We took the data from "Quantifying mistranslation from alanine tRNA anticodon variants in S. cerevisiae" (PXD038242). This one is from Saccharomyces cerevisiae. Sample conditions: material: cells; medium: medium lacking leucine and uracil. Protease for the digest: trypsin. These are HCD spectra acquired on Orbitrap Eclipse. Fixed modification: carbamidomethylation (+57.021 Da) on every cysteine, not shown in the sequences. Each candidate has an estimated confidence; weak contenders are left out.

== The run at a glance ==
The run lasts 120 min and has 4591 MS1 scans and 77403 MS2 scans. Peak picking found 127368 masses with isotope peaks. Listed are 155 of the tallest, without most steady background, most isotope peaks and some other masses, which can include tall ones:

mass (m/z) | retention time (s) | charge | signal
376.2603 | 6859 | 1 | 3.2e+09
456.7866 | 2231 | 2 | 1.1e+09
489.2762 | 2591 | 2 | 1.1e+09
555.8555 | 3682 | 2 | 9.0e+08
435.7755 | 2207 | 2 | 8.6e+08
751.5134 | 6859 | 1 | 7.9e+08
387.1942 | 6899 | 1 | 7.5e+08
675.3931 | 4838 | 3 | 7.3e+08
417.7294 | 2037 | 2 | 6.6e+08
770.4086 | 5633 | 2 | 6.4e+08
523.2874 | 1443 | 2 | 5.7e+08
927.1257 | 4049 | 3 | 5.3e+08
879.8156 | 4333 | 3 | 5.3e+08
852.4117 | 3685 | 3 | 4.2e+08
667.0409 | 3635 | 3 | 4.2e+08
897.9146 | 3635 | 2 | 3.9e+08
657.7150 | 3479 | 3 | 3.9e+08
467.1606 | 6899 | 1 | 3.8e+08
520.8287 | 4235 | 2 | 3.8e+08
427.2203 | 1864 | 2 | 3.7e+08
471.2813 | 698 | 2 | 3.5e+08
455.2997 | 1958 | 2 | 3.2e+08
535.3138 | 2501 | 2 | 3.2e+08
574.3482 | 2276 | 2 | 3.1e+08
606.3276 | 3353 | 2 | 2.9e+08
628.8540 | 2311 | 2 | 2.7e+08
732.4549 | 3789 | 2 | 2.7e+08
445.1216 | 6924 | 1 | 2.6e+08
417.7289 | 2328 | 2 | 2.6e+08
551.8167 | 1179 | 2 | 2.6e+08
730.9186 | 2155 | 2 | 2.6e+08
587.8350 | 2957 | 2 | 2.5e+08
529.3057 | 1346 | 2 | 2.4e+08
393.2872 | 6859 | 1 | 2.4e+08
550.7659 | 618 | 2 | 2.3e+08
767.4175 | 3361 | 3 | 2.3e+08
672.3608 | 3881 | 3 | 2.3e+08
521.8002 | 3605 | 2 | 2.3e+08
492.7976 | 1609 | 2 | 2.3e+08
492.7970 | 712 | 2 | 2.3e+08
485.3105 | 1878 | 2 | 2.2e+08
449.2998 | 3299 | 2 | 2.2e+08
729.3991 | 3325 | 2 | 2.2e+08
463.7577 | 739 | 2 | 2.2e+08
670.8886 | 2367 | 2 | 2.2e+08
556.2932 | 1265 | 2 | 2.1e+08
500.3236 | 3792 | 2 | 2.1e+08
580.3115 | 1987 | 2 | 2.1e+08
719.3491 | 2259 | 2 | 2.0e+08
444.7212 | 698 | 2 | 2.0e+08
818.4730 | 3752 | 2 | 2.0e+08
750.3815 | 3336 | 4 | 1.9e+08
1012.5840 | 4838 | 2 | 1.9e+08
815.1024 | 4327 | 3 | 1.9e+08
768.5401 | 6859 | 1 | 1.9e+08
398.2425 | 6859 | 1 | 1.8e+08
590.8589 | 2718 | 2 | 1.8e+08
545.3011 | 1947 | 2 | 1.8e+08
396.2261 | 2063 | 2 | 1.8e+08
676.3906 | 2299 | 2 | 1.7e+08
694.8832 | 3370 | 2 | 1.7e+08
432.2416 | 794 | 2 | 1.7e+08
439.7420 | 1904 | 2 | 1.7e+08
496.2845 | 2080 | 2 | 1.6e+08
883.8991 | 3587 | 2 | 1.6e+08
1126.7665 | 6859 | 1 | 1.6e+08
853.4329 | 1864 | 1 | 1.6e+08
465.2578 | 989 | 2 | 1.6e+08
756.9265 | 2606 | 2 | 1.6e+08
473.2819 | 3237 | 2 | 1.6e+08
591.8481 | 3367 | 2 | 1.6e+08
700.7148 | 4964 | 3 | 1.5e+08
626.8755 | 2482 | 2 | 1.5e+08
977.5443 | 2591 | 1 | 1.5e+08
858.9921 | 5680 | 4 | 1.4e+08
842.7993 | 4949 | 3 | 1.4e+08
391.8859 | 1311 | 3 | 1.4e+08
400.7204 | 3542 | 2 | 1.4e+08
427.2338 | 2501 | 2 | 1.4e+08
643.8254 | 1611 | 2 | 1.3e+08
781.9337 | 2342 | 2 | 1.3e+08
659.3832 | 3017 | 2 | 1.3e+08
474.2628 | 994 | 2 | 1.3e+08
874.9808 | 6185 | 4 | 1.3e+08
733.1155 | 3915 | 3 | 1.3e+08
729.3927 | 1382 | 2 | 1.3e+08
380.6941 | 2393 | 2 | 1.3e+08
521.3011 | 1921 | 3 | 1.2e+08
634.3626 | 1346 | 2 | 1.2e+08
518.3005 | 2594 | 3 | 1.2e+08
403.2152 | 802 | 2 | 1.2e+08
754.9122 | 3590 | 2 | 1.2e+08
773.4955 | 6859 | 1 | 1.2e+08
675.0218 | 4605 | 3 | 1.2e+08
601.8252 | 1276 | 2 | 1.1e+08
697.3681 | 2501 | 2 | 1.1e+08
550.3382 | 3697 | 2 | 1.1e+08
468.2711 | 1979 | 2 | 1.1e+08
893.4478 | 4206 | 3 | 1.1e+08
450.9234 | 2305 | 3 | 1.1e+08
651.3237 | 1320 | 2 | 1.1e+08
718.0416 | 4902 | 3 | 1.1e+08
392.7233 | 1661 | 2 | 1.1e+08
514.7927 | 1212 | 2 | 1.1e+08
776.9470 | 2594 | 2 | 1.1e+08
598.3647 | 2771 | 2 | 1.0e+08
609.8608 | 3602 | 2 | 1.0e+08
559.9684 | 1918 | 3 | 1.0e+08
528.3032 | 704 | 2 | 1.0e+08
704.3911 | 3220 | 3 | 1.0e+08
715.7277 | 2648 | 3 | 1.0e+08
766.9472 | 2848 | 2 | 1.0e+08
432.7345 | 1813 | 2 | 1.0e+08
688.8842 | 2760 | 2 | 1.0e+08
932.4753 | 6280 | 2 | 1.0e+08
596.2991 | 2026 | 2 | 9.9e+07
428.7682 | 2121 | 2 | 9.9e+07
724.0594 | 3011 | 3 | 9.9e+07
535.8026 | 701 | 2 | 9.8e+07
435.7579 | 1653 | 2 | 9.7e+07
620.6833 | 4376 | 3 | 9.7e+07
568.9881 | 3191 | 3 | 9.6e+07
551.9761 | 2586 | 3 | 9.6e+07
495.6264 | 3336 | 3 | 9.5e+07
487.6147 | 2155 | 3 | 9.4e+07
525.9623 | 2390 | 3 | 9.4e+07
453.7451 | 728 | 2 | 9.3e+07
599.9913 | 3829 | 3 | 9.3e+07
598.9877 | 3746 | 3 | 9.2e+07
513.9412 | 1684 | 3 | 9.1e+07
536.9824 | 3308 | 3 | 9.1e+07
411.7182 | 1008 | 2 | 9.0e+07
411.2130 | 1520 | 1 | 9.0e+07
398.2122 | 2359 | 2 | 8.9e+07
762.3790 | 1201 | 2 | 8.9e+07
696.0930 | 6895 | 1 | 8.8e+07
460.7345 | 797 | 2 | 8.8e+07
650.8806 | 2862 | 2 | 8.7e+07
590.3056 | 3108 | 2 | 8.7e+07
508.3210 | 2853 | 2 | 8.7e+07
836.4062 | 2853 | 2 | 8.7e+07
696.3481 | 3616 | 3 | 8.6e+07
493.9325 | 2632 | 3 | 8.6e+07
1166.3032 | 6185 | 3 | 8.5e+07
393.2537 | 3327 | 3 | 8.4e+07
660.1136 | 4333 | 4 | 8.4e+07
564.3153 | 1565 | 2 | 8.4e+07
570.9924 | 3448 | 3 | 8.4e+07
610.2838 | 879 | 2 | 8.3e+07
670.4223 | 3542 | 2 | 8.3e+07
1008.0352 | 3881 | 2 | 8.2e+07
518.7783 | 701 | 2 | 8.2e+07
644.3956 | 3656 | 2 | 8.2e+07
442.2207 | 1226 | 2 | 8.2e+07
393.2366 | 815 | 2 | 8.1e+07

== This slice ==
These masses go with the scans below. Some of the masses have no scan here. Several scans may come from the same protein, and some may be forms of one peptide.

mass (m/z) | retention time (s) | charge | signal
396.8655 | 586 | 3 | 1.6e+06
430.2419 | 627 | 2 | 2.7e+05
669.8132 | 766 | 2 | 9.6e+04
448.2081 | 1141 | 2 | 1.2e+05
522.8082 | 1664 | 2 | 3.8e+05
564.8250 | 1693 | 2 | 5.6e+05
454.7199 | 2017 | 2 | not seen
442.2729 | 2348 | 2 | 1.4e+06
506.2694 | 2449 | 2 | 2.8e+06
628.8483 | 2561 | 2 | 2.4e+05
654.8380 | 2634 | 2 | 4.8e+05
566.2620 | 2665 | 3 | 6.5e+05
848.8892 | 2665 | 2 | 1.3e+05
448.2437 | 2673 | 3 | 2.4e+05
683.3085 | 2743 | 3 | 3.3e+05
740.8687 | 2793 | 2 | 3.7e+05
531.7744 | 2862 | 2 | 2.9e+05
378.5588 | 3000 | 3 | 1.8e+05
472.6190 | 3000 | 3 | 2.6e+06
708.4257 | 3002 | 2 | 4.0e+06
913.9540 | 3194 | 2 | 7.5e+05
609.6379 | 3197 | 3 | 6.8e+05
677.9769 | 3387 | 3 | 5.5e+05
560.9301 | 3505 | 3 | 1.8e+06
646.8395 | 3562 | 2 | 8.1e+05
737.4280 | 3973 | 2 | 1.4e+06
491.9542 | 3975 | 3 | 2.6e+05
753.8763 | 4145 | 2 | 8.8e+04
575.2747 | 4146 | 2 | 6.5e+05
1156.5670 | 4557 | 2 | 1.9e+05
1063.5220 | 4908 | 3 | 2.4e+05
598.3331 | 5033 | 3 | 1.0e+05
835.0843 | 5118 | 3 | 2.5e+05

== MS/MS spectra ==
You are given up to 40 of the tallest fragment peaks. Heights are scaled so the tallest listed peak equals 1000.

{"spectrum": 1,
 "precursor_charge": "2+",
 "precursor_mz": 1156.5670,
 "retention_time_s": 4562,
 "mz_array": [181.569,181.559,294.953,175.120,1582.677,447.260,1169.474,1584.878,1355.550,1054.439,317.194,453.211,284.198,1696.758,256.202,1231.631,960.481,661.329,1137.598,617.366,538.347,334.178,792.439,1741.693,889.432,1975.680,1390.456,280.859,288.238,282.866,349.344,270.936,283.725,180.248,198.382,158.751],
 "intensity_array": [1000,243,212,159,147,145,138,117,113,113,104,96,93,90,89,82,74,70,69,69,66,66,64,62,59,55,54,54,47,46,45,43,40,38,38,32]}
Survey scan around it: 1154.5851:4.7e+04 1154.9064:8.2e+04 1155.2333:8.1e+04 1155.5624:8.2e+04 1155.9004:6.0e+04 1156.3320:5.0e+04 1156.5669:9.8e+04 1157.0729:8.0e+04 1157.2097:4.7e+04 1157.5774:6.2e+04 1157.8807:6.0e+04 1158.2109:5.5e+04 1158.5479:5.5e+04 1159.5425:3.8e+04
Annotated peaks: 175.120 -> y1 +R, 453.211 -> y3 +YD, 1054.439 -> y9, 1169.474 -> y10 +D, 1355.550 -> y11 +W, 1582.677 -> y13 +NL, 284.198 -> b2 +K[Acetyl]L, 447.260 -> b3 +Y, 617.366 -> b4 +K[Acetyl], 256.202 -> a2
Call: K[Acetyl]LYK[Acetyl]INLWDTAGQEDYDR [0.90]
Source protein: GTP-binding protein RHO5 (RHO5, P53879)

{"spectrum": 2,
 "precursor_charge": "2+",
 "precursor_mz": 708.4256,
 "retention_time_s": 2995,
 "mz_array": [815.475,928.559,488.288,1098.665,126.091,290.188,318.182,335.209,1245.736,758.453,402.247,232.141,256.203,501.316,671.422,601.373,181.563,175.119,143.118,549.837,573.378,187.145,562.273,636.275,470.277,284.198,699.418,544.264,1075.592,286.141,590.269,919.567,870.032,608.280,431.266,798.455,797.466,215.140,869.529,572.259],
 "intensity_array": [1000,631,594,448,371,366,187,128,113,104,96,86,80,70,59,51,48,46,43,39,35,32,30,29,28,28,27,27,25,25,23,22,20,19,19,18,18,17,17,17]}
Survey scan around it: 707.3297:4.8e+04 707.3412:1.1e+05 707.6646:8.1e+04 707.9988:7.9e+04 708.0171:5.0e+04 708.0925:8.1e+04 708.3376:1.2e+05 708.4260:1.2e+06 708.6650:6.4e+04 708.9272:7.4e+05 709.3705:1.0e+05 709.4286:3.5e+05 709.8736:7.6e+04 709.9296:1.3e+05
Annotated peaks: 175.119 -> y1 +R, 758.453 -> y6, 928.559 -> y7 +K[Acetyl], 1245.736 -> y10 +LGF, 284.198 -> b3 +IGL, 488.288 -> b5 +GF, 470.277 -> b5-H2O, 143.118 -> a2, 256.203 -> a3, 699.418 -> precursor-H2O++, 318.182 -> LGF internal, 126.091 -> imm. K(ac)-NH3
Call: IGLGFK[Acetyl]KLVNER [0.85]
Source protein: a variant or close relative of DNA polymerase alpha catalytic subunit A (POL1, P13382)

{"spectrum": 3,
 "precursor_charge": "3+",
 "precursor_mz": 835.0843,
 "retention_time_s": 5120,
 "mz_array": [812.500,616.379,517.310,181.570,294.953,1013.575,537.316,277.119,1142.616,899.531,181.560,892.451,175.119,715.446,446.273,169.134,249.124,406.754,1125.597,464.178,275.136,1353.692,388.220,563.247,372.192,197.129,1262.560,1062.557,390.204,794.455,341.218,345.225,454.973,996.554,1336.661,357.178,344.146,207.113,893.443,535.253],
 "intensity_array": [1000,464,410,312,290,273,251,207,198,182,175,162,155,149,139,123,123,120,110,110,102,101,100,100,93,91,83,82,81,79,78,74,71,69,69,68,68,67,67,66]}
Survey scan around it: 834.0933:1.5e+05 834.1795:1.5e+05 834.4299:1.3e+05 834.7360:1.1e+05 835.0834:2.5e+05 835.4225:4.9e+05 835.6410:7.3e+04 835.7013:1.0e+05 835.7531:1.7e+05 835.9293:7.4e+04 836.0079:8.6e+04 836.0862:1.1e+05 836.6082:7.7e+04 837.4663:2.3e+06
Annotated peaks: 175.119 -> y1 +R, 345.225 -> y2 +K[Acetyl], 446.273 -> y3 +T, 517.310 -> y4 +A, 616.379 -> y5 +V, 715.446 -> y6 +V, 812.500 -> y7 +P, 406.754 -> y7++, 899.531 -> y8 +S, 1013.575 -> y9 +N, 1142.616 -> y10 +E, 464.178 -> b4, 563.247 -> b5 +V, 1262.560 -> b11, 996.554 -> y9-NH3, 1125.597 -> y10-NH3, 207.113 -> a2, 535.253 -> a5, 169.134 -> PV-CO internal, 197.129 -> PV internal, 344.146 -> LDD internal, 357.178 -> QDL internal
Call: YANDVQDLLDDVENSPVVATK[Acetyl]R [0.99]
Source protein: DNA polymerase alpha catalytic subunit A (POL1, P13382)

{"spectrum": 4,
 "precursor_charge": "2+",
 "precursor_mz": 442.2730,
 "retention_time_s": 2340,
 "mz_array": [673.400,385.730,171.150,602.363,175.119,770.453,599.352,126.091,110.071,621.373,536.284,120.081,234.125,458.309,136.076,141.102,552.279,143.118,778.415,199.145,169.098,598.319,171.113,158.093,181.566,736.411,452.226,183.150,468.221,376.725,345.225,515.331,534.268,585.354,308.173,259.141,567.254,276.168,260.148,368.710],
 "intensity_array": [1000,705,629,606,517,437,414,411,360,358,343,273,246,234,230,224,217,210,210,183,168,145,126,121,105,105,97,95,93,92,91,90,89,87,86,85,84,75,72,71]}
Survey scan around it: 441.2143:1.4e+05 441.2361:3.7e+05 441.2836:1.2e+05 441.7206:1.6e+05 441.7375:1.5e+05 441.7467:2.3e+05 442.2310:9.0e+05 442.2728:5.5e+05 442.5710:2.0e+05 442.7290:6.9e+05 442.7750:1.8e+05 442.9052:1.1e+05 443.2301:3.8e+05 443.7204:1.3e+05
Annotated peaks: 175.119 -> y1 +R, 515.331 -> y4 +NIL, 602.363 -> y5 +S, 673.400 -> y6 +A, 770.453 -> y7 +P, 385.730 -> y7++, 158.093 -> y1-NH3, 376.725 -> y7-H2O++, 183.150 -> a2
Call: LPASNILR [0.99]
Source protein: Nucleoporin NUP84 (NUP84, P52891)

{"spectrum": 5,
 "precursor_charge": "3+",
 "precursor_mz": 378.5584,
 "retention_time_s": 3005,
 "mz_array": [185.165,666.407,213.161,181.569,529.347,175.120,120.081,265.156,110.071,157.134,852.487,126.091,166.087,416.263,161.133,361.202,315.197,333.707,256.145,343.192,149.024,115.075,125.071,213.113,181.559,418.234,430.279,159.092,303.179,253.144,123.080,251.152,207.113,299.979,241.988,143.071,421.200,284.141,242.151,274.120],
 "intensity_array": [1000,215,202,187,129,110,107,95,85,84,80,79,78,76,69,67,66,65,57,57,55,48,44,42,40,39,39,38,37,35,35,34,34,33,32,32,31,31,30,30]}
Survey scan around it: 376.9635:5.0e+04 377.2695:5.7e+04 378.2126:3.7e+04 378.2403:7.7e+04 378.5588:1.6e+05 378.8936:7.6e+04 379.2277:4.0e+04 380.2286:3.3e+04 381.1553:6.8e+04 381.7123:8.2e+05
Annotated peaks: 175.120 -> y1 +R, 303.179 -> y2 +Q, 416.263 -> y3 +I, 529.347 -> y4 +L, 666.407 -> y5 +H, 333.707 -> y5++, 852.487 -> y6 +W, 418.234 -> y6-NH3++, 157.134 -> a2, 421.200 -> PWH internal, 110.071 -> imm. H, 159.092 -> imm. W
Call: IAPWHLIQR [0.99]
Source protein: Manganese resistance protein MNR2 (MNR2, P35724)

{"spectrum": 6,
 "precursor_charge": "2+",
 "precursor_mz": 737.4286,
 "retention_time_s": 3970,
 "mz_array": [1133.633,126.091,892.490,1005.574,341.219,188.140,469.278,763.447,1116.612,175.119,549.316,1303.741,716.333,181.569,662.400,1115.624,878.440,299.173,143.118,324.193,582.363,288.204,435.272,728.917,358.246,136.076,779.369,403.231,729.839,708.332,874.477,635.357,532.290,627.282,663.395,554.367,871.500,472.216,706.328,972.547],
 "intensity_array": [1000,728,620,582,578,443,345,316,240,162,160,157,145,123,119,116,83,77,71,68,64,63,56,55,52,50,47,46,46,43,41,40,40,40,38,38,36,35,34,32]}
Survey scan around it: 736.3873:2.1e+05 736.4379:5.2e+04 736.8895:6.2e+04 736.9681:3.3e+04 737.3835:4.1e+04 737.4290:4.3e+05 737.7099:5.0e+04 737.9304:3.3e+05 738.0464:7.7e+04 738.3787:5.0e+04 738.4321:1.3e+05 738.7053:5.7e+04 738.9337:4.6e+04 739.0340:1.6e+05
Annotated peaks: 175.119 -> y1 +R, 288.204 -> y2 +L, 435.272 -> y3 +F, 549.316 -> y4 +N, 662.400 -> y5 +I, 763.447 -> y6 +T, 892.490 -> y7 +E, 1005.574 -> y8 +I, 1133.633 -> y9 +Q, 1303.741 -> y10 +K[Acetyl], 341.219 -> b2 +K[Acetyl]K[Acetyl], 469.278 -> b3 +Q, 582.363 -> b4 +I, 532.290 -> y4-NH3, 874.477 -> y7-H2O, 1115.624 -> y9-H2O, 1116.612 -> y9-NH3, 324.193 -> b2-NH3, 143.118 -> a1, 554.367 -> a4, 728.917 -> precursor-NH3++, 299.173 -> K[Acetyl]Q internal, 126.091 -> imm. K(ac)-NH3
Call: K[Acetyl]K[Acetyl]QIETINFLR [0.90]
Source protein: Nucleoporin NUP84 (NUP84, P52891)

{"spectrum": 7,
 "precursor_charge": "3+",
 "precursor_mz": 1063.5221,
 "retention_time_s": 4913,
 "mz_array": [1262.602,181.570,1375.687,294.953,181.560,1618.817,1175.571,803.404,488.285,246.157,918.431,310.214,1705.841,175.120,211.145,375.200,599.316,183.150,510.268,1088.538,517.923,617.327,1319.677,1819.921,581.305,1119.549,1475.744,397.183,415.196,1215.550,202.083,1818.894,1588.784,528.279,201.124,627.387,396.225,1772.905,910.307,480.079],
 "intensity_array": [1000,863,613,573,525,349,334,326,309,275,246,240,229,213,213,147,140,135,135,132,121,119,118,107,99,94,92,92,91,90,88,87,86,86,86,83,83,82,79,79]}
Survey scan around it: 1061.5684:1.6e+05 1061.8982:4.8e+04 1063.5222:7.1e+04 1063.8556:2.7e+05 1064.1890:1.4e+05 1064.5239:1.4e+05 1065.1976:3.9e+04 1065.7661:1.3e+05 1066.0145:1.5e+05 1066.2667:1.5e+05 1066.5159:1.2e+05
Annotated peaks: 175.120 -> y1 +R, 246.157 -> y2 +A, 375.200 -> y3 +E, 488.285 -> y4 +L, 617.327 -> y5 +E, 803.404 -> y6 +W, 918.431 -> y7 +D, 1088.538 -> y8 +K[Acetyl], 1175.571 -> y9 +S, 1262.602 -> y10 +S, 1375.687 -> y11 +I, 415.196 -> b5, 528.279 -> b6 +L, 599.316 -> b7 +A, 397.183 -> b5-H2O, 510.268 -> b6-H2O, 581.305 -> b7-H2O, 201.124 -> IS internal, 202.083 -> NS internal
Call: SAAGQLALDLANSGDESNVISSK[Acetyl]DWELEAR [0.99]
Source protein: Nucleoporin NUP84 (NUP84, P52891)

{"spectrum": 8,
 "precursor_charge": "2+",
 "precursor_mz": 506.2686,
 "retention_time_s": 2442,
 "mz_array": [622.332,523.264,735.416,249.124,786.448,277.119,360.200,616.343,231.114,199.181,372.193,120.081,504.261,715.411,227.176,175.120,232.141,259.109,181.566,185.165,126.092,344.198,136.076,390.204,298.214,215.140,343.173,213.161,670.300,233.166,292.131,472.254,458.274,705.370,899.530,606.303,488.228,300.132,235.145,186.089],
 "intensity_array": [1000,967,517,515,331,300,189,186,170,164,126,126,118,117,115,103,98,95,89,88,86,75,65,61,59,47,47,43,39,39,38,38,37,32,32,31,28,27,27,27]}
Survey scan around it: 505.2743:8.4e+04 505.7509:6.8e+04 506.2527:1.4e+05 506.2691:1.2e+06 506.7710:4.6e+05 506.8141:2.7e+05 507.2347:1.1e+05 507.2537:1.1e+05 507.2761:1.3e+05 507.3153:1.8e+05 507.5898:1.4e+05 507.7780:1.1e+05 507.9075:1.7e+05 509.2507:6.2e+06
Annotated peaks: 175.120 -> y1 +R, 232.141 -> y2 +G, 360.200 -> y3 +Q, 523.264 -> y4 +Y, 622.332 -> y5 +V, 735.416 -> y6 +I, 277.119 -> b2 +EF, 390.204 -> b3 +I, 343.173 -> y3-NH3, 259.109 -> b2-H2O, 372.193 -> b3-H2O, 249.124 -> a2, 185.165 -> IV-CO internal, 186.089 -> QG internal, 213.161 -> IV internal, 292.131 -> YQ internal, 120.081 -> imm. F, 136.076 -> imm. Y
Call: EFIVYQGR [0.99]
Source protein: Alpha-agglutinin (SAG1, P20840)

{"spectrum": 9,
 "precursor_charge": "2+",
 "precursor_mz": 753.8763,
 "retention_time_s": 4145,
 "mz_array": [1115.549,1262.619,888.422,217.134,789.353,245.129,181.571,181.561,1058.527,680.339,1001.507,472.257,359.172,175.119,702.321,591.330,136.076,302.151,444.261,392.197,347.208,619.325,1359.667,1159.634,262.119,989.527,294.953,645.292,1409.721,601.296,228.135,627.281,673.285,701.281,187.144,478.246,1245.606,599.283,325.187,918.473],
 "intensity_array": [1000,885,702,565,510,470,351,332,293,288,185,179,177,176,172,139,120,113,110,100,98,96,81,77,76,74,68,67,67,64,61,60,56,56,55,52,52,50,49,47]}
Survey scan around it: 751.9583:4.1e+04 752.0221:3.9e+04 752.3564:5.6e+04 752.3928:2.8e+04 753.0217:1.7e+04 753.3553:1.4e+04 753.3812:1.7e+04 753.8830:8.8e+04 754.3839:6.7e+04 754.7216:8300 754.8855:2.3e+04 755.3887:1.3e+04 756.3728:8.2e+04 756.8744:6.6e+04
Annotated peaks: 175.119 -> y1 +R, 702.321 -> y5, 789.353 -> y6 +S, 888.422 -> y7 +V, 1001.507 -> y8 +I, 1058.527 -> y9 +G, 1115.549 -> y10 +G, 1262.619 -> y11 +F, 1359.667 -> y12 +P, 680.339 -> y12++, 245.129 -> b2 +FP, 392.197 -> b3 +F, 619.325 -> b6 +GGI, 217.134 -> a2, 591.330 -> a6, 228.135 -> GGI internal, 262.119 -> FGG internal, 302.151 -> PFG internal, 359.172 -> PFGG internal, 472.257 -> PFGGI internal, 136.076 -> imm. Y
Call: FPFGGIVSSNYYR [0.99]
Source protein: DNA polymerase alpha catalytic subunit A (POL1, P13382)

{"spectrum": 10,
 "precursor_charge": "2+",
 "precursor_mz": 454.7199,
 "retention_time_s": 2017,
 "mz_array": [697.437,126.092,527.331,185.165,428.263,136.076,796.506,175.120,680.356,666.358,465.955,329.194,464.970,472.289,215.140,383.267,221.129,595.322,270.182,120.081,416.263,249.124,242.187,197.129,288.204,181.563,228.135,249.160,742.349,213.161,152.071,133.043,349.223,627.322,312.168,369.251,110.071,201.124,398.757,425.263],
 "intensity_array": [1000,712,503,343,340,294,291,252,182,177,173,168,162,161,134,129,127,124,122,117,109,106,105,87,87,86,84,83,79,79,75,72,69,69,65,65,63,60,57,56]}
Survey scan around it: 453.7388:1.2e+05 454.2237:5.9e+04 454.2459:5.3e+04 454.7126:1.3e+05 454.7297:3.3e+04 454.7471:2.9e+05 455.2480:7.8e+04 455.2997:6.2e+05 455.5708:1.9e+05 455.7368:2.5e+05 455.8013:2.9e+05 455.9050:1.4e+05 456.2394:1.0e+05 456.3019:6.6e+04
Annotated peaks: 175.120 -> y1 +R, 472.289 -> y4 +PLS, 228.135 -> y4-NH3++, 249.124 -> a2, 120.081 -> imm. F, 133.043 -> imm. C(cam)
Call: EFCPLSR [0.45]
Source protein: DNA polymerase alpha catalytic subunit A (POL1, P13382), if the peptide is right

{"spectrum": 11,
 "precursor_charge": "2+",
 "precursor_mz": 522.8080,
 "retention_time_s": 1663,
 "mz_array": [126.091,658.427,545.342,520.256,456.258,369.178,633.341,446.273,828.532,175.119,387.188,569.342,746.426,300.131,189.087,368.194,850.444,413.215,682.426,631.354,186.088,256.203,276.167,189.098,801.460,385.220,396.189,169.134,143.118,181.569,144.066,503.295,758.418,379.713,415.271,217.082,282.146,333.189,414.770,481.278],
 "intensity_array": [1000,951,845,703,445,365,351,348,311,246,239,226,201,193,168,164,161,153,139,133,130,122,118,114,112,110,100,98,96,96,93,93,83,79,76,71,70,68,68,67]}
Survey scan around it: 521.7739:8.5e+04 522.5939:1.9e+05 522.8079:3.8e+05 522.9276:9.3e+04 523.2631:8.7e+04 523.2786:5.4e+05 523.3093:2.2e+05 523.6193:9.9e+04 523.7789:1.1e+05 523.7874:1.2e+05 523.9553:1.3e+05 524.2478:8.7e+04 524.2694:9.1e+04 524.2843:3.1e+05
Annotated peaks: 175.119 -> y1 +R, 545.342 -> y4 +EKL, 658.427 -> y5 +L, 828.532 -> y6 +K[Acetyl], 414.770 -> y6++, 217.082 -> b2 +SE, 387.188 -> b3 +K[Acetyl], 369.178 -> b3-H2O, 189.087 -> a2, 126.091 -> imm. K(ac)-NH3, 143.118 -> imm. K(ac)
Call: SEK[Acetyl]LEKLR [0.70]
Source protein: DNA polymerase alpha catalytic subunit A (POL1, P13382), if the peptide is right

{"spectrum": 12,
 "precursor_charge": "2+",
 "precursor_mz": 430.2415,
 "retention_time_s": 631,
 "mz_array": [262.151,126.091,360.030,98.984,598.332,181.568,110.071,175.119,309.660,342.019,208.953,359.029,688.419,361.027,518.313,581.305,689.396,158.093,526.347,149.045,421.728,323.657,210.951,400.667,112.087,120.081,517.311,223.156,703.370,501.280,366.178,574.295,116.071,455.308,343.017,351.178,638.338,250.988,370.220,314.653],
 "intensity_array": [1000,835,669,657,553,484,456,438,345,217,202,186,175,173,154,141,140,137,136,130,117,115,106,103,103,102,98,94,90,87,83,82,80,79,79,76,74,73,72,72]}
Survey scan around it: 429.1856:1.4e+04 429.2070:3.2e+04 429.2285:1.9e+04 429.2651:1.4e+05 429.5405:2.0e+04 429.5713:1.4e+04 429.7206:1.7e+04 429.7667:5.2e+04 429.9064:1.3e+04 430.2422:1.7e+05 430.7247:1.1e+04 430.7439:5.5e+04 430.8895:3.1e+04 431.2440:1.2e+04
Annotated peaks: 175.119 -> y1 +R, 262.151 -> y2 +S, 703.370 -> y6, 370.220 -> b3 +RVN, 598.332 -> b5 +ID, 158.093 -> y1-NH3, 581.305 -> b5-NH3, 421.728 -> precursor-NH3++, 112.087 -> imm. R-NH3
Call: RVNIDSR [0.75]
Source protein: DNA polymerase alpha catalytic subunit A (POL1, P13382), if the peptide is right

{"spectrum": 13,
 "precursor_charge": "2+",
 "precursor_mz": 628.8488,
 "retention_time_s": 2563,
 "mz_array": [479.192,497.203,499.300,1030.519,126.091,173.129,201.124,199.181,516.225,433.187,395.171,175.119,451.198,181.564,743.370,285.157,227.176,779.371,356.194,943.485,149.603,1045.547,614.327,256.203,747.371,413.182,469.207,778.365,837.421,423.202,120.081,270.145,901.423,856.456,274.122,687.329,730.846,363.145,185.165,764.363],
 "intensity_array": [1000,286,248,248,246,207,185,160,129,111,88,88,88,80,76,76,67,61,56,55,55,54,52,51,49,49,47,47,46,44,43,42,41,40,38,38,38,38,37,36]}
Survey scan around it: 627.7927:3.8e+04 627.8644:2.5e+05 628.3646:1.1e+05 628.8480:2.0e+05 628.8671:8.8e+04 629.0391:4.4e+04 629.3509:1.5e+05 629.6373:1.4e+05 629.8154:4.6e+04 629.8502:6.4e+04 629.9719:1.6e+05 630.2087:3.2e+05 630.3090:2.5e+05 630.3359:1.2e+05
Annotated peaks: 175.119 -> y1 +R, 499.300 -> y4 +PQV, 614.327 -> y5 +D, 743.370 -> y6 +E, 856.456 -> y7 +L, 943.485 -> y8 +S, 1030.519 -> y9 +S, 227.176 -> b2 +IL, 199.181 -> a2
Call: ILSSLEDPQVR [0.99]
Source protein: Nucleoporin NUP84 (NUP84, P52891)

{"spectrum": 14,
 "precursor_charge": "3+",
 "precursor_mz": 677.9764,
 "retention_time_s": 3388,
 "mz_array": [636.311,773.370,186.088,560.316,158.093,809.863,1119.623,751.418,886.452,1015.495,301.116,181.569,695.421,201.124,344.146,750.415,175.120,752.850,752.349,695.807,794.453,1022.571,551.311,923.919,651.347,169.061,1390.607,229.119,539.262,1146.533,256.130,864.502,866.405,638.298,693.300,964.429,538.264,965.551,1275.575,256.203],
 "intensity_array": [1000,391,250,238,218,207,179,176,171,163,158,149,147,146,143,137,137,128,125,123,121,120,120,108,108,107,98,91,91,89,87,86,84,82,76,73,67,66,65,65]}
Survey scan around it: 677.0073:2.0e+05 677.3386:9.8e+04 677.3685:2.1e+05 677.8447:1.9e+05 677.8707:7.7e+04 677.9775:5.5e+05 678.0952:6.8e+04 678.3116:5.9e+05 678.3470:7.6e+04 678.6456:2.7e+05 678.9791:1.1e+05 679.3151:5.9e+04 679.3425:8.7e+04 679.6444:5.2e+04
Annotated peaks: 175.120 -> y1 +R, 539.262 -> y4 +YNS, 636.311 -> y5 +P, 773.370 -> y6 +H, 886.452 -> y7 +L, 1015.495 -> y8 +E, 1146.533 -> y9 +M, 1275.575 -> y10 +E, 638.298 -> y10++, 1390.607 -> y11 +D, 695.807 -> y11++, 752.349 -> y12++ +L, 809.863 -> y13++ +D, 866.405 -> y14++ +L, 923.919 -> y15++ +D, 186.088 -> b2 +NA, 301.116 -> b3 +D, 169.061 -> b2-NH3, 158.093 -> a2, 201.124 -> DL-CO internal, 229.119 -> DL internal, 344.146 -> DLD internal, 752.850 -> y12++ isotope
Call: NADLDLDEMELHPYNSR [0.99]
Source protein: Nucleoporin NUP84 (NUP84, P52891)

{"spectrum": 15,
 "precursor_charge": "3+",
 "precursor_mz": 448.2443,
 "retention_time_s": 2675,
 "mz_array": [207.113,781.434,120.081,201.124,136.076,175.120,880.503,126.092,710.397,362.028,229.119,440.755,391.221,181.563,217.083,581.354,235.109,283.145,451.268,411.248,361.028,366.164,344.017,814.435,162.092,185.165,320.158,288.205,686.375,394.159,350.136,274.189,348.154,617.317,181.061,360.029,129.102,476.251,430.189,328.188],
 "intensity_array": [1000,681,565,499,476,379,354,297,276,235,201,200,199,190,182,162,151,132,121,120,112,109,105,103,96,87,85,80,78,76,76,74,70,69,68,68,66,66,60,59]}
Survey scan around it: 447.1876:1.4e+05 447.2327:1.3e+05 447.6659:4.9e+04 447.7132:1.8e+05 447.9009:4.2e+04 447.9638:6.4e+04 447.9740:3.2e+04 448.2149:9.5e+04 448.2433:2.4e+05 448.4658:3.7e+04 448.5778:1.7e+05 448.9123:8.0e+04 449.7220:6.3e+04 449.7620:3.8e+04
Annotated peaks: 175.120 -> y1 +R, 274.189 -> y2 +V, 411.248 -> y3 +H, 581.354 -> y4 +K[Acetyl], 710.397 -> y5 +E, 781.434 -> y6 +A, 391.221 -> y6++, 880.503 -> y7 +V, 440.755 -> y7++, 235.109 -> b2 +SF, 350.136 -> b3 +D, 207.113 -> a2, 201.124 -> DI-CO internal, 229.119 -> DI internal, 328.188 -> DIV internal, 120.081 -> imm. F, 126.092 -> imm. K(ac)-NH3
Call: SFDIVAEK[Acetyl]HVR [0.99]
Source protein: Manganese resistance protein MNR2 (MNR2, P35724)

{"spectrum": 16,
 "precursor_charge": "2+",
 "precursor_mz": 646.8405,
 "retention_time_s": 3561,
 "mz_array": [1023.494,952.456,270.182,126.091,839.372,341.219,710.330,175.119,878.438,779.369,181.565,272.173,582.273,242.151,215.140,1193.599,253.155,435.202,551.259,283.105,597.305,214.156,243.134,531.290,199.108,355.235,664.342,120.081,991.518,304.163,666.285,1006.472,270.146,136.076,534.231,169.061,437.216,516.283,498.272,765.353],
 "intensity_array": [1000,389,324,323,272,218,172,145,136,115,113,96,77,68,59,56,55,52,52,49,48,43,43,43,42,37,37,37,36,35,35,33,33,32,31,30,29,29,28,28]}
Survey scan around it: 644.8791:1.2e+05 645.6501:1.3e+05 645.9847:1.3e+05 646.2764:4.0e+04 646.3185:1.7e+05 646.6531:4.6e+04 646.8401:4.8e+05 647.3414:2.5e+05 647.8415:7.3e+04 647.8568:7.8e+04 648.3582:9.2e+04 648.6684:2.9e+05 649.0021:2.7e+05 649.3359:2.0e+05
Annotated peaks: 175.119 -> y1 +R, 304.163 -> y2 +E, 435.202 -> y3 +M, 582.273 -> y4 +F, 710.330 -> y5 +Q, 839.372 -> y6 +E, 952.456 -> y7 +L, 1023.494 -> y8 +A, 1193.599 -> y9 +K[Acetyl], 597.305 -> y9++, 270.182 -> b2 +VK[Acetyl], 341.219 -> b3 +A, 1006.472 -> y8-NH3, 253.155 -> b2-NH3, 214.156 -> K[Acetyl]A-CO internal, 215.140 -> LE-CO internal, 242.151 -> K[Acetyl]A internal, 243.134 -> LE internal, 355.235 -> K[Acetyl]AL internal, 120.081 -> imm. F, 126.091 -> imm. K(ac)-NH3
Call: VK[Acetyl]ALEQFMER [0.99]
Source protein: Nucleoporin NUP84 (NUP84, P52891)

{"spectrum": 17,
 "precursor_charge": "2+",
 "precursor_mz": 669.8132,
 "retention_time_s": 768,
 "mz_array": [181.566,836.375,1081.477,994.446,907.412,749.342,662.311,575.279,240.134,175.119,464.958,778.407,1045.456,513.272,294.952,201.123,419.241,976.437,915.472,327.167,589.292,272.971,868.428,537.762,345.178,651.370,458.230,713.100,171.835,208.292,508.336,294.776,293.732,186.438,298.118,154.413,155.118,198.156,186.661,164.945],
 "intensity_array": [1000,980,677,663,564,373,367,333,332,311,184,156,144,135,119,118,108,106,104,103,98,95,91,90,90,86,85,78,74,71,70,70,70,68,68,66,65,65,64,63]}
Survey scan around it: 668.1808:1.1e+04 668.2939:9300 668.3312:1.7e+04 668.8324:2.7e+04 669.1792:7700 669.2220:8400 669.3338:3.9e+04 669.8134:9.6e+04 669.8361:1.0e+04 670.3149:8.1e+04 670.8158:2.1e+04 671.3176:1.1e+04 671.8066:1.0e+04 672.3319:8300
Annotated peaks: 175.119 -> y1 +R, 575.279 -> y5, 662.311 -> y6 +S, 749.342 -> y7 +S, 836.375 -> y8 +S, 907.412 -> y9 +A, 994.446 -> y10 +S, 1081.477 -> y11 +S, 345.178 -> b4, 976.437 -> y10-H2O, 240.134 -> b3-H2O, 327.167 -> b4-H2O, 201.123 -> SL internal
Call: GSLSSASSSPSTDR [0.99]
Source protein: GTP-binding protein RHO5 (RHO5, P53879)

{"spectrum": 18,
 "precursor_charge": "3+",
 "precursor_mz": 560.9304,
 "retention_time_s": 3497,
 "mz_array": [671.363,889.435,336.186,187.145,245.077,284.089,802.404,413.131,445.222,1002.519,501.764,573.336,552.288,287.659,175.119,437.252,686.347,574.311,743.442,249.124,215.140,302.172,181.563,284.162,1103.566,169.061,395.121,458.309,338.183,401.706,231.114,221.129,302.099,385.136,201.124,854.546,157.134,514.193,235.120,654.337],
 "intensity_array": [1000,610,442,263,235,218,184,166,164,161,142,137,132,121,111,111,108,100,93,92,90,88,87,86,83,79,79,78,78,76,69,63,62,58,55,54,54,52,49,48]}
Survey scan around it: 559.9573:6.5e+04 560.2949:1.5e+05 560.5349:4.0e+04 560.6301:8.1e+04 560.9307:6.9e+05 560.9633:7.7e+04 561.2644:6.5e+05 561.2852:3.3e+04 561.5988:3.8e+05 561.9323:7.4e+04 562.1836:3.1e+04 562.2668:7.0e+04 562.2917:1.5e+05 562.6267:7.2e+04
Annotated peaks: 175.119 -> y1 +R, 338.183 -> y2 +Y, 437.252 -> y3 +V, 574.311 -> y4 +H, 287.659 -> y4++, 671.363 -> y5 +P, 336.186 -> y5++, 802.404 -> y6 +M, 401.706 -> y6++, 889.435 -> y7 +S, 445.222 -> y7++, 1002.519 -> y8 +L, 501.764 -> y8++, 1103.566 -> y9 +T, 552.288 -> y9++, 302.099 -> b3 +EGD, 654.337 -> y5-NH3, 169.061 -> b2-H2O, 284.089 -> b3-H2O, 413.131 -> b4-H2O, 187.145 -> TL-CO internal, 201.124 -> LS internal, 215.140 -> TL internal, 221.129 -> FT-CO internal, 231.114 -> FT-H2O internal, 235.120 -> PH internal, 245.077 -> DE internal, 249.124 -> FT internal, 284.162 -> TLS-H2O internal, 302.172 -> TLS internal
Call: EGDEFTLSMPHVYR [0.99]
Source protein: Alpha-agglutinin (SAG1, P20840)

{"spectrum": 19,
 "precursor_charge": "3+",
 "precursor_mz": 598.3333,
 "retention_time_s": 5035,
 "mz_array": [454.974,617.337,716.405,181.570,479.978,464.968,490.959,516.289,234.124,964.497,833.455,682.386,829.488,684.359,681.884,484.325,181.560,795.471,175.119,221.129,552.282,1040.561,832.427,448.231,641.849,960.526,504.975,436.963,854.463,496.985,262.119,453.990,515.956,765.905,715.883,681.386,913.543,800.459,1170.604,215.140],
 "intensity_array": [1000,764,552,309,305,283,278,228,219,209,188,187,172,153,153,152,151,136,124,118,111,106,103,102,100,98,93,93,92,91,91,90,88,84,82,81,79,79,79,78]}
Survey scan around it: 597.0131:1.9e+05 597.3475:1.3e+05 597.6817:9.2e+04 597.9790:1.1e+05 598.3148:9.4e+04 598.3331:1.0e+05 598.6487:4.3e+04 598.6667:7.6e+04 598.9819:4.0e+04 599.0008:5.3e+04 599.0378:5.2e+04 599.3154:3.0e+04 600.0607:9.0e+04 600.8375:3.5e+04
Annotated peaks: 175.119 -> y1 +R, 516.289 -> y4 +NK[Acetyl]G, 617.337 -> y5 +T, 716.405 -> y6 +V, 829.488 -> y7 +L, 960.526 -> y8 +M, 552.282 -> b4, 833.455 -> b7 +PLA, 964.497 -> b8 +M
Call: FYAK[Acetyl]PLAMLVTNK[Acetyl]GR [0.85]
Source protein: DNA polymerase alpha catalytic subunit A (POL1, P13382)

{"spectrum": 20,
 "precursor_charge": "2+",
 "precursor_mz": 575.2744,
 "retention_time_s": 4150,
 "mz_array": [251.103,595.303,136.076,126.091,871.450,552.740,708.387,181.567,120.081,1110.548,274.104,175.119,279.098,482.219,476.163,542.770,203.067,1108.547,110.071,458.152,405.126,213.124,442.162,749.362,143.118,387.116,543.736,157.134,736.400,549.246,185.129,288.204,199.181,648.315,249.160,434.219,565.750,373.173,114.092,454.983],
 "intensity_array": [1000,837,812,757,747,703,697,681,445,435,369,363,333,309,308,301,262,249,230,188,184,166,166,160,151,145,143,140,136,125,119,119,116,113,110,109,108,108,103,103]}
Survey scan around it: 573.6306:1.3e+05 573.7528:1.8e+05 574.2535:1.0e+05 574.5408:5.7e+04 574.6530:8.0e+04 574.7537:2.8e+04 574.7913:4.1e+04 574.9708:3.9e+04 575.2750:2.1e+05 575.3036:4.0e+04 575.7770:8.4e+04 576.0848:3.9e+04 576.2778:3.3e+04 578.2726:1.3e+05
Annotated peaks: 175.119 -> y1 +R, 482.219 -> y3 +CF, 595.303 -> y4 +I, 708.387 -> y5 +L, 871.450 -> y6 +Y, 279.098 -> b2 +DY, 442.162 -> b3 +Y, 251.103 -> a2, 120.081 -> imm. F, 136.076 -> imm. Y
Call: DYYLICFR [0.99]
Source protein: Manganese resistance protein MNR2 (MNR2, P35724)

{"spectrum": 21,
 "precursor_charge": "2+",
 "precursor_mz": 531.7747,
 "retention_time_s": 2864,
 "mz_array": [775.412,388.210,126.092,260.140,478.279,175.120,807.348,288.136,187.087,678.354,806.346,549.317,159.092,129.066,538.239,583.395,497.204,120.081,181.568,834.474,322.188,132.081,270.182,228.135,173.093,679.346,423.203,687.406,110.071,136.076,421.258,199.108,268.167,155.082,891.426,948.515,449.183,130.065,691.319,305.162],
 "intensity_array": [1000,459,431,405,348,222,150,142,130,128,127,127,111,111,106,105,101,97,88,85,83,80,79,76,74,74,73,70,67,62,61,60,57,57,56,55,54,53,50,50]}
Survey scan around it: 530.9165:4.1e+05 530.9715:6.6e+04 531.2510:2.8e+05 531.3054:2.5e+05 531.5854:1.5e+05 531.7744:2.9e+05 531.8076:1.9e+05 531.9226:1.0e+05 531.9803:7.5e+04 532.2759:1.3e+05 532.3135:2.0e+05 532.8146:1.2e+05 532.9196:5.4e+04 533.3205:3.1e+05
Annotated peaks: 175.120 -> y1 +R, 549.317 -> y4 +K[Acetyl]FG, 678.354 -> y5 +E, 775.412 -> y6 +P, 388.210 -> y6++, 288.136 -> b2 +TW, 260.140 -> a2, 120.081 -> imm. F, 126.092 -> imm. K(ac)-NH3, 159.092 -> imm. W
Call: TWPEK[Acetyl]FGR [0.98]
Source protein: DNA polymerase alpha catalytic subunit A (POL1, P13382)

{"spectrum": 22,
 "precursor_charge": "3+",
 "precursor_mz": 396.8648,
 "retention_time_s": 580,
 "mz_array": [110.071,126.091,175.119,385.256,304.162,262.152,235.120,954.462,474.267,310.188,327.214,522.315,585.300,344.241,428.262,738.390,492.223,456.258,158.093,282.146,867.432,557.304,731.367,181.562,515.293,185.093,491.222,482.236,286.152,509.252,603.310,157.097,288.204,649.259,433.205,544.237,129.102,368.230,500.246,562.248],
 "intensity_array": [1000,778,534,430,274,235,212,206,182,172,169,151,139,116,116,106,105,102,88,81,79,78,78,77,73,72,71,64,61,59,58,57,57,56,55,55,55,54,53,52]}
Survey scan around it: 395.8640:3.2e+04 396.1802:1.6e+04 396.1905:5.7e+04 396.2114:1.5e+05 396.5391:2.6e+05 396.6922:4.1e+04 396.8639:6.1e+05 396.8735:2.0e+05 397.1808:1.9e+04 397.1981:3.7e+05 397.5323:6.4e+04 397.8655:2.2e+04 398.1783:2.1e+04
Annotated peaks: 175.119 -> y1 +R, 288.204 -> y2 +I, 385.256 -> y3 +P, 522.315 -> y4 +H, 738.390 -> y6 +SE, 867.432 -> y7 +E, 954.462 -> y8 +S, 235.120 -> b2 +HP, 158.093 -> y1-NH3, 368.230 -> y3-NH3, 649.259 -> b6-H2O, 157.097 -> PS-CO internal, 185.093 -> PS internal, 110.071 -> imm. H
Call: HPSESEHPIR [0.99]
Source protein: Nucleoporin NUP84 (NUP84, P52891)

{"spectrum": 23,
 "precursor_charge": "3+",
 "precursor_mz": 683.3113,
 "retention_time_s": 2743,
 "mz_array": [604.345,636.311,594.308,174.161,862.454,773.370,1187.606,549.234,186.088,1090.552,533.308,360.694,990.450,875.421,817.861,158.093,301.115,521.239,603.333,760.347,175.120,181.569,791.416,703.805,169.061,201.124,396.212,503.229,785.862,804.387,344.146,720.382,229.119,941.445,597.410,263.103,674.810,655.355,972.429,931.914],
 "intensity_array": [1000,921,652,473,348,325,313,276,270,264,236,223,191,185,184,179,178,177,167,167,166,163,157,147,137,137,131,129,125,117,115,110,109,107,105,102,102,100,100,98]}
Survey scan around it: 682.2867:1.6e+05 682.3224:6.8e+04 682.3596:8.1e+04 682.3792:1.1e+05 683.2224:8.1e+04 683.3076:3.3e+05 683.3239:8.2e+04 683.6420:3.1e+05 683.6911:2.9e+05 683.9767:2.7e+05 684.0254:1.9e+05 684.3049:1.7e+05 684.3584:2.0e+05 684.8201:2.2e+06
Against scan 14, this peptide measures about 16.00 Da heavier. The peaks in common include that scan's b2, b3, y1, y5 and y6. Moved by the same mass, divided by the ion's charge: scan 14's y11++ to 703.805, y12++ to 760.347, y13++ to 817.861, y15++ to 931.914.
Annotated peaks: 175.120 -> y1 +R, 636.311 -> y5, 773.370 -> y6 +H, 703.805 -> y11++, 760.347 -> y12++ +L, 817.861 -> y13++ +D, 931.914 -> y15++ +DL, 186.088 -> b2 +NA, 301.115 -> b3 +D, 785.862 -> y13-CH4SO++, 169.061 -> b2-NH3, 158.093 -> a2, 344.146 -> DLD internal
Call: NADLDLDEM[Oxidation]ELHPYNSR [0.99]
Source protein: Nucleoporin NUP84 (NUP84, P52891)

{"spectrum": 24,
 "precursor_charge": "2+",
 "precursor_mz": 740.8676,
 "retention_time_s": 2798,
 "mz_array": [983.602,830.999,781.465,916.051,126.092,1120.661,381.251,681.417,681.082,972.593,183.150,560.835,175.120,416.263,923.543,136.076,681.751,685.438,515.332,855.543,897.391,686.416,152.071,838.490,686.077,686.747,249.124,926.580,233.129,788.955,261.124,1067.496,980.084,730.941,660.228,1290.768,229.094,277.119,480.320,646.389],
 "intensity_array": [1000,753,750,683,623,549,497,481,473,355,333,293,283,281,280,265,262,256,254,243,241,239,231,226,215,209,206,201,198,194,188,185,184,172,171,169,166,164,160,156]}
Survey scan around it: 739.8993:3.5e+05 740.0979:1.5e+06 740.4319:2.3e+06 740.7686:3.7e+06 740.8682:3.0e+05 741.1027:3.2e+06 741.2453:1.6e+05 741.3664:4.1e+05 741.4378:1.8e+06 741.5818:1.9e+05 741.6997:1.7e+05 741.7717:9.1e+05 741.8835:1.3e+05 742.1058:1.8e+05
Annotated peaks: 175.120 -> y1 +R, 897.391 -> y7, 1067.496 -> y8 +K[Acetyl], 126.092 -> imm. K(ac)-NH3, 136.076 -> imm. Y
Call: SVVQK[Acetyl]YLNDCGR [0.90]
Source protein: DNA polymerase alpha catalytic subunit A (POL1, P13382)

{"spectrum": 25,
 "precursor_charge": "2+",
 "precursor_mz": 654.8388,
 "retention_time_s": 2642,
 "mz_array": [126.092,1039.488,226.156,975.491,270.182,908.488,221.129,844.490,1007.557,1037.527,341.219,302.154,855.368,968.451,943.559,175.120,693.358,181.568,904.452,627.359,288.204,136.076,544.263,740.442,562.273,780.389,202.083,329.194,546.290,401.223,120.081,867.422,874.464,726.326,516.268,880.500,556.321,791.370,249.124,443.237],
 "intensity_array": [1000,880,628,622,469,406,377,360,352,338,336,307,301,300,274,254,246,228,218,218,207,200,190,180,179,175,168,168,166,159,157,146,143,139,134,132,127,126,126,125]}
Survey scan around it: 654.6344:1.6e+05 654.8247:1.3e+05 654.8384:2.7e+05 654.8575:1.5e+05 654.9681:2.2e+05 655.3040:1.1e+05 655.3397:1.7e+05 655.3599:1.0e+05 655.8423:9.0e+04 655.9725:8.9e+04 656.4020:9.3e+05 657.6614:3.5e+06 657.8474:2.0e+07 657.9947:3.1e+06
Relative to scan 16, this peptide measures about 16.00 Da heavier. Recurring here: that scan's b2, b3 and y1. Moved by the same mass: scan 16's y5 to 726.326, y6 to 855.368, y7 to 968.451, y8 to 1039.488.
Annotated peaks: 175.120 -> y1 +R, 726.326 -> y5, 855.368 -> y6 +E, 968.451 -> y7 +L, 1039.488 -> y8 +A, 270.182 -> b2 +VK[Acetyl], 341.219 -> b3 +A, 791.370 -> y6-CH4SO, 904.452 -> y7-CH4SO, 975.491 -> y8-CH4SO, 120.081 -> imm. F, 126.092 -> imm. K(ac)-NH3
Call: VK[Acetyl]ALEQFM[Oxidation]ER [0.98]
Source protein: Nucleoporin NUP84 (NUP84, P52891)

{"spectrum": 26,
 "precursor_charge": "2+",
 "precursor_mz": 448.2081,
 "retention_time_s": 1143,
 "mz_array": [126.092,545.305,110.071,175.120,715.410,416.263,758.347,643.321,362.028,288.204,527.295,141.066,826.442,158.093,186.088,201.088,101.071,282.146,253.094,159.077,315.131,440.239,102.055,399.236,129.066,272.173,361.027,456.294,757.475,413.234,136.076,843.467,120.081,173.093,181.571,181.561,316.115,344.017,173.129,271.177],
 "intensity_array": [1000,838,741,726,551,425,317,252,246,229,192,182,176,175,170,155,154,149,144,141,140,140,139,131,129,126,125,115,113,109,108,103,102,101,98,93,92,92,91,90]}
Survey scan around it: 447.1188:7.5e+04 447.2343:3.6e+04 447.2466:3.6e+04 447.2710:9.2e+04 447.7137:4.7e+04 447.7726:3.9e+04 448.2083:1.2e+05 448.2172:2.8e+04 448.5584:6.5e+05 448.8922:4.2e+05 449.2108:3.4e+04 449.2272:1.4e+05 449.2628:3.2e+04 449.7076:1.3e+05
Annotated peaks: 175.120 -> y1 +R, 643.321 -> y5, 758.347 -> y6 +D, 253.094 -> b2 +HD, 158.093 -> y1-NH3, 110.071 -> imm. H, 120.081 -> imm. F, 136.076 -> imm. Y
Call: HDYFTGR [0.95]
Source protein: Low-affinity Fe(2+) transport protein (FET4, P40988)

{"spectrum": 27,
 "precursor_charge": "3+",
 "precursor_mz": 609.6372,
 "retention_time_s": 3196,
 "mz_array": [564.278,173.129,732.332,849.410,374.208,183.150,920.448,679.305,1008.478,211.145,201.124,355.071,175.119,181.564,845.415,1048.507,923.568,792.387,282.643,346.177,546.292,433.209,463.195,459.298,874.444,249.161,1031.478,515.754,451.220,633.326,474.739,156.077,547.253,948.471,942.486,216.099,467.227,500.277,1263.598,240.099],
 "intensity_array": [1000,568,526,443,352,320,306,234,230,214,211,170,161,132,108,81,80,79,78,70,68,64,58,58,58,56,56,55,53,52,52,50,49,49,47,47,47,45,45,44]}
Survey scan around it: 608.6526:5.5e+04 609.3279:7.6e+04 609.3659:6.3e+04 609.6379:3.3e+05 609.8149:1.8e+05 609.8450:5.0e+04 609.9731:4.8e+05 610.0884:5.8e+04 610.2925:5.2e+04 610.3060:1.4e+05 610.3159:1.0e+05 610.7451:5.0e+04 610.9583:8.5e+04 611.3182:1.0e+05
Annotated peaks: 175.119 -> y1 +R, 467.227 -> y3 +YE, 564.278 -> y4 +P, 282.643 -> y4++, 679.305 -> y5 +D, 792.387 -> y6 +L, 849.410 -> y7 +G, 920.448 -> y8 +A, 1048.507 -> y9 +Q, 201.124 -> b2 +TV, 451.220 -> b4 +YS, 547.253 -> y4-NH3, 1031.478 -> y9-NH3, 515.754 -> y9-H2O++, 346.177 -> b3-H2O, 433.209 -> b4-H2O, 546.292 -> b5-H2O, 633.326 -> b6-H2O, 173.129 -> a2, 216.099 -> SQ internal
Call: TVYSLSQQAGLDPYER [0.99]
Source protein: Nucleoporin NUP84 (NUP84, P52891)

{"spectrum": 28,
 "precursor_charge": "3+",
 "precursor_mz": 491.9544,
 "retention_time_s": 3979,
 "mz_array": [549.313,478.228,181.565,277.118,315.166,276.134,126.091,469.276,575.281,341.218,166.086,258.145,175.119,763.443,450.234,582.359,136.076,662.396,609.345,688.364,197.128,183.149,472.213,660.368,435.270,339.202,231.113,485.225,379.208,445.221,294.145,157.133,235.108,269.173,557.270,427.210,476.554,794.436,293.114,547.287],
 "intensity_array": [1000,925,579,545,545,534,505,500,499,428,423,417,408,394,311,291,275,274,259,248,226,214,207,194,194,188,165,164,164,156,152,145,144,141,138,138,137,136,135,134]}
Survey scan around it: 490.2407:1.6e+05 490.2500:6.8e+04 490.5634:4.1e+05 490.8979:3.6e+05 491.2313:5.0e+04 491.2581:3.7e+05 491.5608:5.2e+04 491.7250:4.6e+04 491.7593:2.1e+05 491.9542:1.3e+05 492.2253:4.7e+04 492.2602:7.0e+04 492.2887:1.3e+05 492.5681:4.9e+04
The same neutral mass as scan 6, in a different charge state and at about the same time. Shared peaks include scan 6's b2, b3, b4, y1, y3, y4, y5 and y6.
Annotated peaks: 175.119 -> y1 +R, 435.270 -> y3 +FL, 549.313 -> y4 +N, 662.396 -> y5 +I, 763.443 -> y6 +T, 341.218 -> b2 +K[Acetyl]K[Acetyl], 469.276 -> b3 +Q, 582.359 -> b4 +I, 794.436 -> b6-H2O, 126.091 -> imm. K(ac)-NH3
Call: K[Acetyl]K[Acetyl]QIETINFLR [0.90]
Source protein: Nucleoporin NUP84 (NUP84, P52891)

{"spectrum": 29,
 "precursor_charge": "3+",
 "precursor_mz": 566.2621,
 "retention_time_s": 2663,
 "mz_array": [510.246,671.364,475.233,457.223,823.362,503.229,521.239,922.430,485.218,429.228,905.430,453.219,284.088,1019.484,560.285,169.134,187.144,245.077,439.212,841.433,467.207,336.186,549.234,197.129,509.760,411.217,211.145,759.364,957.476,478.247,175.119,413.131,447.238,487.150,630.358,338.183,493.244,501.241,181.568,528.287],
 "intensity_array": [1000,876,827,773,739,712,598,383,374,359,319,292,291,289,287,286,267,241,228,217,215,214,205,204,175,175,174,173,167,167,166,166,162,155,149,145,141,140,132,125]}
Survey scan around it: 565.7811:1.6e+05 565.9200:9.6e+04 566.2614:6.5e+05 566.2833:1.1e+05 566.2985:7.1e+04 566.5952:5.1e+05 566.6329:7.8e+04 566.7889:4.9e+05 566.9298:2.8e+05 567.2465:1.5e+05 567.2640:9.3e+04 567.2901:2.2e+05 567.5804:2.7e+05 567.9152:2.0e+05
Against scan 18, this peptide measures about 16.00 Da heavier. The peaks in common include that scan's y1, y2, y5 and y5++. Shifted by that mass, divided by the ion's charge: scan 18's y7 to 905.430, y7++ to 453.219, y8++ to 509.760, y9++ to 560.285.
Annotated peaks: 175.119 -> y1 +R, 338.183 -> y2 +Y, 671.364 -> y5 +PHV, 336.186 -> y5++, 905.430 -> y7 +SM[Oxidation], 453.219 -> y7++, 509.760 -> y8++ +L, 560.285 -> y9++ +T, 841.433 -> y7-CH4SO, 528.287 -> y9-CH4SO++, 284.088 -> b3-H2O, 413.131 -> b4-H2O
Call: EGDEFTLSM[Oxidation]PHVYR [0.90]
Source protein: Alpha-agglutinin (SAG1, P20840)

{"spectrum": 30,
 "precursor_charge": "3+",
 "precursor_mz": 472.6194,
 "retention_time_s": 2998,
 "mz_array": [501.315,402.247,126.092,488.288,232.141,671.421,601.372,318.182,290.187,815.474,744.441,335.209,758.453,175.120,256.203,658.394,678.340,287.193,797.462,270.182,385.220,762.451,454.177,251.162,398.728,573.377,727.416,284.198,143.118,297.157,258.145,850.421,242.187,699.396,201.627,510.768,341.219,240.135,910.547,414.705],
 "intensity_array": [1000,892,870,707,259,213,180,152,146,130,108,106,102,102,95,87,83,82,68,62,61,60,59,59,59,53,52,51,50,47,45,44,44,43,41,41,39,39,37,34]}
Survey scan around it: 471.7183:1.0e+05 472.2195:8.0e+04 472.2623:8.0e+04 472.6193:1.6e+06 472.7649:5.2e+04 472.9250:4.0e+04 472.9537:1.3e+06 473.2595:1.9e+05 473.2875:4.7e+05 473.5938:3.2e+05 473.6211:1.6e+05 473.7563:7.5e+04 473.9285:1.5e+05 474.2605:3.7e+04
The same neutral mass as scan 2, in a different charge state and at about the same time. Recurring here: scan 2's b3, b5, y1 and y6.
Annotated peaks: 175.120 -> y1 +R, 758.453 -> y6, 284.198 -> b3 +IGL, 341.219 -> b4 +G, 488.288 -> b5 +F, 658.394 -> b6 +K[Acetyl], 910.547 -> y7-H2O, 143.118 -> a2, 256.203 -> a3, 126.092 -> imm. K(ac)-NH3
Call: IGLGFK[Acetyl]KLVNER [0.90]
Source protein: a variant or close relative of DNA polymerase alpha catalytic subunit A (POL1, P13382)

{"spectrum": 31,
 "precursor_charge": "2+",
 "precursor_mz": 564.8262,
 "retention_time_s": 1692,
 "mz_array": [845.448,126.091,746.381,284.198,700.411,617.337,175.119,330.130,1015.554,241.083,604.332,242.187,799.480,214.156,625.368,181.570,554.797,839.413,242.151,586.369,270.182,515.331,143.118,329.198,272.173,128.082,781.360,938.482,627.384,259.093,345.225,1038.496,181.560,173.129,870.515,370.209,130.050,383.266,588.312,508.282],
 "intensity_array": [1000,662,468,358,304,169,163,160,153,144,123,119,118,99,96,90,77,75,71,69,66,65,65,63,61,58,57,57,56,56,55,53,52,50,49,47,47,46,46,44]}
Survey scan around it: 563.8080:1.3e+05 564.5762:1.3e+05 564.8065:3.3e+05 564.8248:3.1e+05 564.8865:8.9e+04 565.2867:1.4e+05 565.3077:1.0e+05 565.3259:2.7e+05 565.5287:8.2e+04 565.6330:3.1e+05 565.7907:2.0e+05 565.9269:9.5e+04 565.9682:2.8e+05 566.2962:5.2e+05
Annotated peaks: 175.119 -> y1 +R, 617.337 -> y5, 746.381 -> y6 +E, 845.448 -> y7 +V, 1015.554 -> y8 +K[Acetyl], 508.282 -> y8++, 284.198 -> b2 +IK[Acetyl], 383.266 -> b3 +V, 242.187 -> K[Acetyl]V-CO internal, 270.182 -> K[Acetyl]V internal, 126.091 -> imm. K(ac)-NH3, 143.118 -> imm. K(ac)
Call: IK[Acetyl]VETNNIR [0.99]
Source protein: DNA polymerase alpha catalytic subunit A (POL1, P13382)

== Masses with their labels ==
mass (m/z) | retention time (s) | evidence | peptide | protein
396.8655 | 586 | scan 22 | HPSESEHPIR | NUP84
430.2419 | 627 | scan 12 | RVNIDSR (uncertain) | POL1, if the peptide is right
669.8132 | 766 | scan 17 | GSLSSASSSPSTDR | RHO5
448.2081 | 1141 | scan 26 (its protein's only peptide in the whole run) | HDYFTGR | FET4 (rests on one peptide)
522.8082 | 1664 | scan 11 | SEK[Acetyl]LEKLR (uncertain) | POL1, if the peptide is right
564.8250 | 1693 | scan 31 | IK[Acetyl]VETNNIR | POL1
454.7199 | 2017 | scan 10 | EFCPLSR (only a guess) | POL1, if the peptide is right
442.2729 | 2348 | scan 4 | LPASNILR | NUP84
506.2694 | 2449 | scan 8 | EFIVYQGR | SAG1
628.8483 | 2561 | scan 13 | ILSSLEDPQVR | NUP84
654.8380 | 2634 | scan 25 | VK[Acetyl]ALEQFM[Oxidation]ER | NUP84
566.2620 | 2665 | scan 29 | EGDEFTLSM[Oxidation]PHVYR | SAG1
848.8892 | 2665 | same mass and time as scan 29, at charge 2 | EGDEFTLSM[Oxidation]PHVYR | SAG1
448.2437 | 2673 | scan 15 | SFDIVAEK[Acetyl]HVR | MNR2
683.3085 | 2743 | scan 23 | NADLDLDEM[Oxidation]ELHPYNSR | NUP84
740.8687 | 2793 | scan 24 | SVVQK[Acetyl]YLNDCGR | POL1
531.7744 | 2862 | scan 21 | TWPEK[Acetyl]FGR | POL1
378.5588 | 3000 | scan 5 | IAPWHLIQR | MNR2
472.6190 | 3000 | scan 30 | IGLGFK[Acetyl]KLVNER | a variant or close relative of POL1
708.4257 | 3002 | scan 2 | IGLGFK[Acetyl]KLVNER | a variant or close relative of POL1
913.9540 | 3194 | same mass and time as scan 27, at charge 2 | TVYSLSQQAGLDPYER | NUP84
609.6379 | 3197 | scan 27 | TVYSLSQQAGLDPYER | NUP84
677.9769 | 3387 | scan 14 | NADLDLDEMELHPYNSR | NUP84
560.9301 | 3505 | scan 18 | EGDEFTLSMPHVYR | SAG1
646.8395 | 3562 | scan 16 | VK[Acetyl]ALEQFMER | NUP84
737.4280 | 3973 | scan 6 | K[Acetyl]K[Acetyl]QIETINFLR | NUP84
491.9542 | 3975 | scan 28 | K[Acetyl]K[Acetyl]QIETINFLR | NUP84
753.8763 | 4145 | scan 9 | FPFGGIVSSNYYR | POL1
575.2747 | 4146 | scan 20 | DYYLICFR | MNR2
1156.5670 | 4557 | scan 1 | K[Acetyl]LYK[Acetyl]INLWDTAGQEDYDR | RHO5
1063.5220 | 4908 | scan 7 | SAAGQLALDLANSGDESNVISSK[Acetyl]DWELEAR | NUP84
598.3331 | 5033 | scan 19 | FYAK[Acetyl]PLAMLVTNK[Acetyl]GR | POL1
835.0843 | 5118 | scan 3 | YANDVQDLLDDVENSPVVATK[Acetyl]R | POL1

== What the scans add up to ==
- Scans 1 and 17: 2 peptides of GTP-binding protein RHO5 (RHO5, P53879). These scans cover residues 65-96 of its 331 residues.
- Scans 2, 3, 9, 19, 21, 24, 30 and 31: 7 peptides of DNA polymerase alpha catalytic subunit A (POL1, P13382) or of its close relatives. Scans 10, 11 and 12 may belong here too.
- Scans 4, 6, 7, 13, 14, 16, 22, 23, 25, 27 and 28: 8 peptides of Nucleoporin NUP84 (NUP84, P52891). These scans cover residues 44-73, 86-102, 246-261, 335-344, 448-477 and 543-552 of its 726 residues.
- Scans 5, 15 and 20: 3 peptides of Manganese resistance protein MNR2 (MNR2, P35724). These scans cover residues 357-365 and 542-560 of its 969 residues.
- Scans 8, 18 and 29: 2 peptides of Alpha-agglutinin (SAG1, P20840). These scans cover residues 61-74 and 318-325 of its 650 residues.